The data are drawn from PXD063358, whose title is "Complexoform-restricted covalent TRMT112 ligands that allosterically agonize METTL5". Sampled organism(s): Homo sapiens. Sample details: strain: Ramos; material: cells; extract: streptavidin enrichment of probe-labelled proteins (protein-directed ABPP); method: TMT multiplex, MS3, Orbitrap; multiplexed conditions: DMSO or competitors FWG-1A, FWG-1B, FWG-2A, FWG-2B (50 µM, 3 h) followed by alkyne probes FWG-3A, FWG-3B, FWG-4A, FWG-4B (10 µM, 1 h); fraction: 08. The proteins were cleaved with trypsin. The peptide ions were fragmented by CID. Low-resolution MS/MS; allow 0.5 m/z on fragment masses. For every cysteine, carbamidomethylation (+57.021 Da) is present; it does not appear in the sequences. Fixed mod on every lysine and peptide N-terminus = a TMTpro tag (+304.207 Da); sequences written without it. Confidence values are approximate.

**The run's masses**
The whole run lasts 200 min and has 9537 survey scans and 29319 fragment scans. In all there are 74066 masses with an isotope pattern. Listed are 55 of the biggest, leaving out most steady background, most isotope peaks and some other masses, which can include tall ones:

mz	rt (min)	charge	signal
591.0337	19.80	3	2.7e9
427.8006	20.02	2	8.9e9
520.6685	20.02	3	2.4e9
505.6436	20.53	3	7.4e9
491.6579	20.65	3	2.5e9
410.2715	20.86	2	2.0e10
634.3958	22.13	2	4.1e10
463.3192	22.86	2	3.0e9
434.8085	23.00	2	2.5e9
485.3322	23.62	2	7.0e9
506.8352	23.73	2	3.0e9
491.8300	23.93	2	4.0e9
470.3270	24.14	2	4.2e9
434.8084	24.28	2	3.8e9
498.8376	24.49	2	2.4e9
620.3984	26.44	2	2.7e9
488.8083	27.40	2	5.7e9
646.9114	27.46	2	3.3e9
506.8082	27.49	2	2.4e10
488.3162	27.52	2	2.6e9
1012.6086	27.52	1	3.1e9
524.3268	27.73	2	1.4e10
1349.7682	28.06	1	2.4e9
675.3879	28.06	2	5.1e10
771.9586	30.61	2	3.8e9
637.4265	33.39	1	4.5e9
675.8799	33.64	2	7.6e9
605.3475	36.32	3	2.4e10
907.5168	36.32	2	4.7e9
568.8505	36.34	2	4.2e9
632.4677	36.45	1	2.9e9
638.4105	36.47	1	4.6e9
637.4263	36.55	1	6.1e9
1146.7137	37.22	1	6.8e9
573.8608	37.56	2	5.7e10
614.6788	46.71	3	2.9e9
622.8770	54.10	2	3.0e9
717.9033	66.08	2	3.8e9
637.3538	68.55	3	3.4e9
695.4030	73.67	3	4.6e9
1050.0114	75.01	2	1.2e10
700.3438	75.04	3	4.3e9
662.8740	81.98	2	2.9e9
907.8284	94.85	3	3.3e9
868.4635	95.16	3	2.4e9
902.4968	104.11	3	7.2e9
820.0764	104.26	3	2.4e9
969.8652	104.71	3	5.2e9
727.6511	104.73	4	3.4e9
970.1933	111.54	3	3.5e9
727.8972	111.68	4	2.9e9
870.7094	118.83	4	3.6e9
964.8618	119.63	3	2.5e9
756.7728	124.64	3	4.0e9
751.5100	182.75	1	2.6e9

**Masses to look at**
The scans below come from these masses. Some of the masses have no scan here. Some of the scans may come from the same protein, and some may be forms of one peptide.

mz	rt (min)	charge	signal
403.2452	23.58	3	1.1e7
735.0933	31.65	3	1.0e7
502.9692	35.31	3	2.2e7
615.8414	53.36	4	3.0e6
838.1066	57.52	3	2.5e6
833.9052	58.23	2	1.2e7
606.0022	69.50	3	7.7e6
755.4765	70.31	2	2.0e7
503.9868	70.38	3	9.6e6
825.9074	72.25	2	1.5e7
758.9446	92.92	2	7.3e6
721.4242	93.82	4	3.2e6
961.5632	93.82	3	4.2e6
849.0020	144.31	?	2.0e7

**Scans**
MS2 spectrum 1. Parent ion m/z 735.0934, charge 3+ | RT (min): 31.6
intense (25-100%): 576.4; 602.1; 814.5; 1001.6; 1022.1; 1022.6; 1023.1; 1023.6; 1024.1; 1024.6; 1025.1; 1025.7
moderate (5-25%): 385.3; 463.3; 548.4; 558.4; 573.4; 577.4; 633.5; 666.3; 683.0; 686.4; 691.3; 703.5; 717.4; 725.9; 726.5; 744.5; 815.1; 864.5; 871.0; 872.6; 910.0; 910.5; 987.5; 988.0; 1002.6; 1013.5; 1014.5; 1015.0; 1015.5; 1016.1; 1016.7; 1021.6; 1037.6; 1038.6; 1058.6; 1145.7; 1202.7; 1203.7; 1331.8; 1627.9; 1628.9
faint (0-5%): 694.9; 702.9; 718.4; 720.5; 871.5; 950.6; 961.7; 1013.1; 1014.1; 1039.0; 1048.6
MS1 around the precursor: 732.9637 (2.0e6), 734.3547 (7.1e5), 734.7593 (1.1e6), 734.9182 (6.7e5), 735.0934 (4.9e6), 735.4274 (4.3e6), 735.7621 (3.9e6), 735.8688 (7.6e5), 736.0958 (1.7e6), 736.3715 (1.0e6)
Suggested sequence: GTLPAQEGPSGSKPLR
Match probability: 99%
Ions assigned:
385.3	y3
463.3	b2
548.4	a3
558.4	b3-H2O
573.4	y8^2+
576.4	b3
577.4	b3 13C
602.1	y9^2+
666.3	y10^2+
726.5	b5-H2O
744.5	b5
814.5	y13^2+
871.0	y14^2+
872.6	b6
910.0	b13^2+
961.7	y6
1001.6	b7
1002.6	b7 13C
1015.5	b15^2+
1048.6	y7
1058.6	b8
1145.7	y8
1202.7	y9
1203.7	y9 13C
1331.8	y10
1627.9	y13
1628.9	y13 13C

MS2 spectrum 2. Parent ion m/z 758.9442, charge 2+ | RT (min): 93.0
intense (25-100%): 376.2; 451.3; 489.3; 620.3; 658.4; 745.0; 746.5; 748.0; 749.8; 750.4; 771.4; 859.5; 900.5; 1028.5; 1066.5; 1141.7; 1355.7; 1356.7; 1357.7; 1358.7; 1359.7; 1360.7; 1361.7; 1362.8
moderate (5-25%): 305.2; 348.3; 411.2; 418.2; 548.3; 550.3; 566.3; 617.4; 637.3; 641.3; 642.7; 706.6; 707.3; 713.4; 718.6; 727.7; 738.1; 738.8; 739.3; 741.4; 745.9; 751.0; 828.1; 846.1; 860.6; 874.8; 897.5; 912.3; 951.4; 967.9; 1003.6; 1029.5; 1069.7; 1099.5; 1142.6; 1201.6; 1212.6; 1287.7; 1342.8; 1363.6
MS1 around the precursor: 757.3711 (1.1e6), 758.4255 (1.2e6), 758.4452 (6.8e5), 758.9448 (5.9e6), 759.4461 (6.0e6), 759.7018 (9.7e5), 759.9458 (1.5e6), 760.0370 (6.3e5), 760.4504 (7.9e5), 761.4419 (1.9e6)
Suggested sequence: ALQELPLCLR
Match probability: 99%
Ions assigned:
348.3	a1
376.2	b1
489.3	b2
617.4	b3
641.3	y5-NH3
658.4	y5
746.5	b4
749.8	p-H2O^2+
771.4	y6
859.5	b5
860.6	b5 13C
900.5	y7
1028.5	y8
1029.5	y8 13C
1069.7	b7
1141.7	y9
1142.6	y9 13C
1201.6	a8
1212.6	b8-NH3
1342.8	b9

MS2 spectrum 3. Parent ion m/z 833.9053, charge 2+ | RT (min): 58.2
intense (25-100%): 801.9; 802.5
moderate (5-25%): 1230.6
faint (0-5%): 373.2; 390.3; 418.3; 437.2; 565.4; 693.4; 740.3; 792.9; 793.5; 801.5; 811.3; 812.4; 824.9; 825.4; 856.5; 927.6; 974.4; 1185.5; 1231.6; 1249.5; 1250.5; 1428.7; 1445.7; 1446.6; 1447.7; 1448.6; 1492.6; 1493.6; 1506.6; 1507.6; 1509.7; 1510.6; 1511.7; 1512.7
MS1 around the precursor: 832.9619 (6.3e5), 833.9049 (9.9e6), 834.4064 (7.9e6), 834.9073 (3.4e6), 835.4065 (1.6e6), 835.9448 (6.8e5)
Suggested sequence: LFQYASTDM[Oxidation]DR
Match probability: 99%
Ions assigned:
390.3	a1
418.3	b1
437.2	y3
565.4	b2
693.4	b3
824.9	p-H2O^2+
856.5	b4
927.6	b5
1230.6	b8
1249.5	y10
1250.5	y10 13C
1492.6	b10
1493.6	b10 13C

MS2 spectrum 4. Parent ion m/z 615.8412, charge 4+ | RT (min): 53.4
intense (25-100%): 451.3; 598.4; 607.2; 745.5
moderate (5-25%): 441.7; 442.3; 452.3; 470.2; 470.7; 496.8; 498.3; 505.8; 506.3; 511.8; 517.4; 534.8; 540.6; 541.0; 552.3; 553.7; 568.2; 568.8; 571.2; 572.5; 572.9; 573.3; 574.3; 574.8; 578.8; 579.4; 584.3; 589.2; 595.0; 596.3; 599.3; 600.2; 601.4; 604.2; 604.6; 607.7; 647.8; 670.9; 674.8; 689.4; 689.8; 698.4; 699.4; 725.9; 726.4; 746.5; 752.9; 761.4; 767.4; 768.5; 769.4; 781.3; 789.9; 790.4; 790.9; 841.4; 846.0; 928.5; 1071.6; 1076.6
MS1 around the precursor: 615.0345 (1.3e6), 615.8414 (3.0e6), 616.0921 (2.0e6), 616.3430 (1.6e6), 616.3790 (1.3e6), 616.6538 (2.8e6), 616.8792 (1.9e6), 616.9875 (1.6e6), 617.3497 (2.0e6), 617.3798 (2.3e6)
Suggested sequence: VLLDHGAGINTHSNEFK
Match probability: 99%
Ions assigned:
451.3	y1
452.3	y1 13C
517.4	b2
598.4	y2
599.3	y2 13C
647.8	b10^2+
698.4	b11^2+
725.9	y10^2+
745.5	b4
746.5	b4 13C
761.4	y11^2+
789.9	y12^2+
841.4	y4
928.5	y5

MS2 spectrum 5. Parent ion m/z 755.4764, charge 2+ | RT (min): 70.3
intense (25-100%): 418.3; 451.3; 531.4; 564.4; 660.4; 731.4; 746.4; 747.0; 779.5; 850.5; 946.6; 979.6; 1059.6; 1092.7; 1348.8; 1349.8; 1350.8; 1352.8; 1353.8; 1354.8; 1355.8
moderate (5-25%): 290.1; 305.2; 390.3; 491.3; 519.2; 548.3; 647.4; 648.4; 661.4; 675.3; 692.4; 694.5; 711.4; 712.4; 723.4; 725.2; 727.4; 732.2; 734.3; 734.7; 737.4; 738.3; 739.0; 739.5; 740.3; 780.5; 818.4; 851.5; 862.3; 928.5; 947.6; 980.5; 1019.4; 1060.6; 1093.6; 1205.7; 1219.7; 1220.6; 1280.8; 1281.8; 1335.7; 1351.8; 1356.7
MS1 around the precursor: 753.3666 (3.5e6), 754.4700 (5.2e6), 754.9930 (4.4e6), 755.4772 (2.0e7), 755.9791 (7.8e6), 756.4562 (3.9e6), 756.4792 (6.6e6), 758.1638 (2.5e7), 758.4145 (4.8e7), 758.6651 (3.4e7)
Suggested sequence: ILEASQLK
Match probability: 99%
Ions assigned:
390.3	a1
418.3	b1
451.3	y1
531.4	b2
564.4	y2
660.4	b3
661.4	b3 13C
692.4	y3
731.4	b4
732.2	b4 13C
746.4	p-H2O^2+
779.5	y4
780.5	y4 13C
818.4	b5
850.5	y5
851.5	y5 13C
928.5	b6-H2O
946.6	b6
947.6	b6 13C
979.6	y6
980.5	y6 13C
1059.6	b7
1060.6	b7 13C
1092.7	y7
1093.6	y7 13C

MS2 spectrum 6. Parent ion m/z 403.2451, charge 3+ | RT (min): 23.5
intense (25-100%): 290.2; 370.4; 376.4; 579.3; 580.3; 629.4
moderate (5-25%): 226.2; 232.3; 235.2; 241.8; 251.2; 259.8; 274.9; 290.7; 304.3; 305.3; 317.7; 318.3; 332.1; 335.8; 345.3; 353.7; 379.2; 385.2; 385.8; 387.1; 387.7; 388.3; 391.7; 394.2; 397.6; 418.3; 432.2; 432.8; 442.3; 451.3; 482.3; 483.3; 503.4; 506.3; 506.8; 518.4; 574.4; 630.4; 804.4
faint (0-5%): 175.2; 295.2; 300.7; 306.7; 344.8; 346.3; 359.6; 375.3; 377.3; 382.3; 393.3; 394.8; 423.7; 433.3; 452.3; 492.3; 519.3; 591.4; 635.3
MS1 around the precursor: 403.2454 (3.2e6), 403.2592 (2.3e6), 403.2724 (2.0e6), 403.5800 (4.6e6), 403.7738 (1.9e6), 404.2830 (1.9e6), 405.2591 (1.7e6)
Suggested sequence: FPGTRLGR
Match probability: 60%
Ions assigned:
175.2	y1
232.3	y2
251.2	y4^2+
345.3	y3 or b4-H2O^2+
397.6	p-H2O^3+
432.2	b5^2+

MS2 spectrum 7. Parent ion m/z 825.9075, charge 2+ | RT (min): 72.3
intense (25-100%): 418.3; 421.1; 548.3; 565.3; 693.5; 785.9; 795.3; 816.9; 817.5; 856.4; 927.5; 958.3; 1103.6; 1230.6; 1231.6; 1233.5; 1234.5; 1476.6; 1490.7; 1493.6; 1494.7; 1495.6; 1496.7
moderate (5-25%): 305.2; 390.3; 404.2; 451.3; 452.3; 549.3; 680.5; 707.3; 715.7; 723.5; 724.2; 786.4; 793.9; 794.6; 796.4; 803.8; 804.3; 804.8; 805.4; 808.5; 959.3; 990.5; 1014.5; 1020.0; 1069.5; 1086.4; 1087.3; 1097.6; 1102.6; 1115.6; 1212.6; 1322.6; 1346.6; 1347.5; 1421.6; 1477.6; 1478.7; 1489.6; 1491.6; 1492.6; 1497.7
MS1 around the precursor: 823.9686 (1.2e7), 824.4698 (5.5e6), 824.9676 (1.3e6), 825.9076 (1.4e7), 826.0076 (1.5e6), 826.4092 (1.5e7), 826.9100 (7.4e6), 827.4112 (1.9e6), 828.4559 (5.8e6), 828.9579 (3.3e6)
Compared with scan 3, this peptide measures about 16.00 Da lighter. Recurring here: that scan's b1, b2, b3, b4, b5 and b8. Shifted by that mass: that scan's b10 to 1476.6, y3 to 421.1, y10 to 1233.5.
Suggested sequence: LFQYASTDMDR
Match probability: 99%
Ions assigned:
390.3	a1
404.2	y3-NH3
418.3	b1
421.1	y3
548.3	b2-NH3
549.3	b2-NH3 13C
565.3	b2
693.5	b3
707.3	y6-NH3
724.2	y6
795.3	y7
796.4	y7 13C
816.9	p-H2O^2+
856.4	b4
927.5	b5
958.3	y8
959.3	y8 13C
1014.5	b6
1069.5	y9-NH3
1086.4	y9
1087.3	y9 13C
1097.6	b7-H2O
1115.6	b7
1212.6	b8-H2O
1230.6	b8
1231.6	b8 13C
1233.5	y10
1234.5	y10 13C
1476.6	b10
1477.6	b10 13C

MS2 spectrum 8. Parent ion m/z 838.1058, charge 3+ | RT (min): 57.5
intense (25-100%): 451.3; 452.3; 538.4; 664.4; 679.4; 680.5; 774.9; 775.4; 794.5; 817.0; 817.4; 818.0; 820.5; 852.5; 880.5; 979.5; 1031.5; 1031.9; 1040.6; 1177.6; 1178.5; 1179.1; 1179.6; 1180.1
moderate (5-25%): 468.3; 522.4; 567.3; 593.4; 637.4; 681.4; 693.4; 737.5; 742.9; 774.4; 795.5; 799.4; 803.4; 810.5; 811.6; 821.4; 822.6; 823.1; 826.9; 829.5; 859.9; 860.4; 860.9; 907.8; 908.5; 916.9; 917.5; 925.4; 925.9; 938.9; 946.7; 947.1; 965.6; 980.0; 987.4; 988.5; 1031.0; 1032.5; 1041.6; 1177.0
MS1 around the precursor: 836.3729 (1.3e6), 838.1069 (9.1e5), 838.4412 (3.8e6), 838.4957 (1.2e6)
Suggested sequence: FPDSQNQLTHCSLSAAK
Match probability: 99%
Ions assigned:
451.3	y1
522.4	y2
593.4	y3
664.4	b3
680.5	y4
681.4	y4 13C
817.0	b11^2+
817.4	y12^2+
860.4	b12^2+
880.5	y6
916.9	b13^2+
925.4	y14^2+
1031.0	y16^2+
1031.9	b16^2+
1040.6	y7
1041.6	y7 13C
1177.6	y8

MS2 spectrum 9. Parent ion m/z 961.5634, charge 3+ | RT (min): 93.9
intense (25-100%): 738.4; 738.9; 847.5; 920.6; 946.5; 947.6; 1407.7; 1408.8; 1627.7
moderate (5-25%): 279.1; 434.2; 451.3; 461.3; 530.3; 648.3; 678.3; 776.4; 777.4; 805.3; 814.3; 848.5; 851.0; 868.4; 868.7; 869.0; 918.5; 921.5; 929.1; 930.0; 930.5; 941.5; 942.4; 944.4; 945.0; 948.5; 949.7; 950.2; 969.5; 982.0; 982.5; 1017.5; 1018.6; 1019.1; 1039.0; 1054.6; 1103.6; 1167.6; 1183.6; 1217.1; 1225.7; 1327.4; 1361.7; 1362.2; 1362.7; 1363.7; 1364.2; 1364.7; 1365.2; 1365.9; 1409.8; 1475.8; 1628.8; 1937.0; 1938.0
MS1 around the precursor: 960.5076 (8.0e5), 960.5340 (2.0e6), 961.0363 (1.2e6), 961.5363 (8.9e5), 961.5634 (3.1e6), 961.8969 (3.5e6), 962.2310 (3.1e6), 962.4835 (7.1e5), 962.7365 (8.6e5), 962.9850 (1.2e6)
Suggested sequence: ETLQAVPKPGAFDLEQVK
Match probability: 99%
Ions assigned:
434.2	b1
451.3	y1
461.3	y5^2+
648.3	b3
678.3	y3
738.9	b8^2+
776.4	b4
777.4	b4 13C
847.5	b5
848.5	b5 13C
851.0	b11^2+
918.5	a6
920.6	y5
921.5	y5 13C
946.5	b6
947.6	b6 13C
969.5	y12^2+
982.0	b13^2+
1017.5	y6-H2O
1019.1	y13^2+
1039.0	b14^2+
1103.6	b15^2+
1167.6	b16^2+
1225.7	y17^2+
1407.7	y10
1408.8	y10 13C
1475.8	b8
1937.0	y12
1938.0	y12 13C

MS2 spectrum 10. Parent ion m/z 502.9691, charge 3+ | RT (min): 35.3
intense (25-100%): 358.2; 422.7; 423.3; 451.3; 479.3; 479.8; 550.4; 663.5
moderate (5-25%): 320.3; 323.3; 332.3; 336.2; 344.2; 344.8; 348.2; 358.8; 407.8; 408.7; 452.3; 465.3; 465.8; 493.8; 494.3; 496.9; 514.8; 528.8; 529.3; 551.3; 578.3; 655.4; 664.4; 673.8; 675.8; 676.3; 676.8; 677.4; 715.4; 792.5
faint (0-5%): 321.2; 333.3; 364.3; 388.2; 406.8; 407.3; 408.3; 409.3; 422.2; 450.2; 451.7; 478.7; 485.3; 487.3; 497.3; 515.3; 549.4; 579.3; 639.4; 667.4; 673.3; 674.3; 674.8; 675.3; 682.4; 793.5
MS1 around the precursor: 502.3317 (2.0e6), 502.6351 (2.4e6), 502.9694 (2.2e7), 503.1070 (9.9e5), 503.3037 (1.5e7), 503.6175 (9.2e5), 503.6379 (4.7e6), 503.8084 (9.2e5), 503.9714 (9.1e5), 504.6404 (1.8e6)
Suggested sequence: CLHELVK
Match probability: 99%
Ions assigned:
332.3	y3^2+
358.2	b3^2+
422.7	b4^2+
451.3	y1
465.3	b1 or y5^2+
479.3	b5^2+
528.8	b6^2+
550.4	y2
551.3	y2 13C
578.3	b2
579.3	b2 13C
663.5	y3
664.4	y3 13C
715.4	b3
792.5	y4
793.5	y4 13C

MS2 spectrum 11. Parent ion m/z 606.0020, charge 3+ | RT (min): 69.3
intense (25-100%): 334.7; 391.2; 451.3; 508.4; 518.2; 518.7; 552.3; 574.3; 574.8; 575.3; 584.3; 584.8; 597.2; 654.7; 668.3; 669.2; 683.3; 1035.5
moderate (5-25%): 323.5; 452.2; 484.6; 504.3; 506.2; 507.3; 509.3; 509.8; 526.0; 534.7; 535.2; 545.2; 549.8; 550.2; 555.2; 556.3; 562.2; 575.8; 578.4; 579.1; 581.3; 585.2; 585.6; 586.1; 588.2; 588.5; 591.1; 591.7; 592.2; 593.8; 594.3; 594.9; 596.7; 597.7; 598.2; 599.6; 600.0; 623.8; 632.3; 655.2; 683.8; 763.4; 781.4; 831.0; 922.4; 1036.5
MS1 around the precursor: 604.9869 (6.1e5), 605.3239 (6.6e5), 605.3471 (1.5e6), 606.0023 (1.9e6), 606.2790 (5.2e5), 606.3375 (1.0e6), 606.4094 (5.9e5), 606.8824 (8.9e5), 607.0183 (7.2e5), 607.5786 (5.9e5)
Suggested sequence: GIETCGILCGK
Match probability: 99%
Ions assigned:
334.7	y3^2+
391.2	y4^2+
451.3	y1
452.2	y1 13C
508.4	y2
509.3	y2 13C
518.2	b7^2+
574.8	b8^2+
600.0	p-H2O^3+
654.7	b9^2+
668.3	y3
669.2	y3 13C
683.3	b10^2+
763.4	y4-H2O
781.4	y4
922.4	b6
1035.5	b7
1036.5	b7 13C

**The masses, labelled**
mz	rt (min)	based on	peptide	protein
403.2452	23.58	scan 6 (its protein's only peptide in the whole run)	FPGTRLGR (uncertain)	KCNS1, if the peptide is right (rests on one peptide)
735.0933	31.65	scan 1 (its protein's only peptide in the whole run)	GTLPAQEGPSGSKPLR	C15orf39 (rests on one peptide)
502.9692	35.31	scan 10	CLHELVK	ALG1 (or a close relative)
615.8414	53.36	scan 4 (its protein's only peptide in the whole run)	VLLDHGAGINTHSNEFK	ANKHD1 (rests on one peptide)
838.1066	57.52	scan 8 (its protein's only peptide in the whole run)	FPDSQNQLTHCSLSAAK	AKAP11 (rests on one peptide)
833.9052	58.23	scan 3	LFQYASTDM[Oxidation]DR	MEF2B
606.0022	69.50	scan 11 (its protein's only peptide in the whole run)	GIETCGILCGK	STAMBPL1 (rests on one peptide)
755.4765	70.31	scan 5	ILEASQLK	POLRMT
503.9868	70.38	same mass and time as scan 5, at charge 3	ILEASQLK	POLRMT
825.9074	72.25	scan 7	LFQYASTDMDR	MEF2B
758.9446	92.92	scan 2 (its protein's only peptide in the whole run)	ALQELPLCLR	AVEN (rests on one peptide)
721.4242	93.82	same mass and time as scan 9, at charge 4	ETLQAVPKPGAFDLEQVK	POLRMT
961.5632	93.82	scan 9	ETLQAVPKPGAFDLEQVK	POLRMT
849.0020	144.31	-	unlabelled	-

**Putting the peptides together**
- Scans 5 and 9: 2 peptides of DNA-directed RNA polymerase, mitochondrial (POLRMT, O00411). These scans cover residues 1198-1223 of its 1230 residues.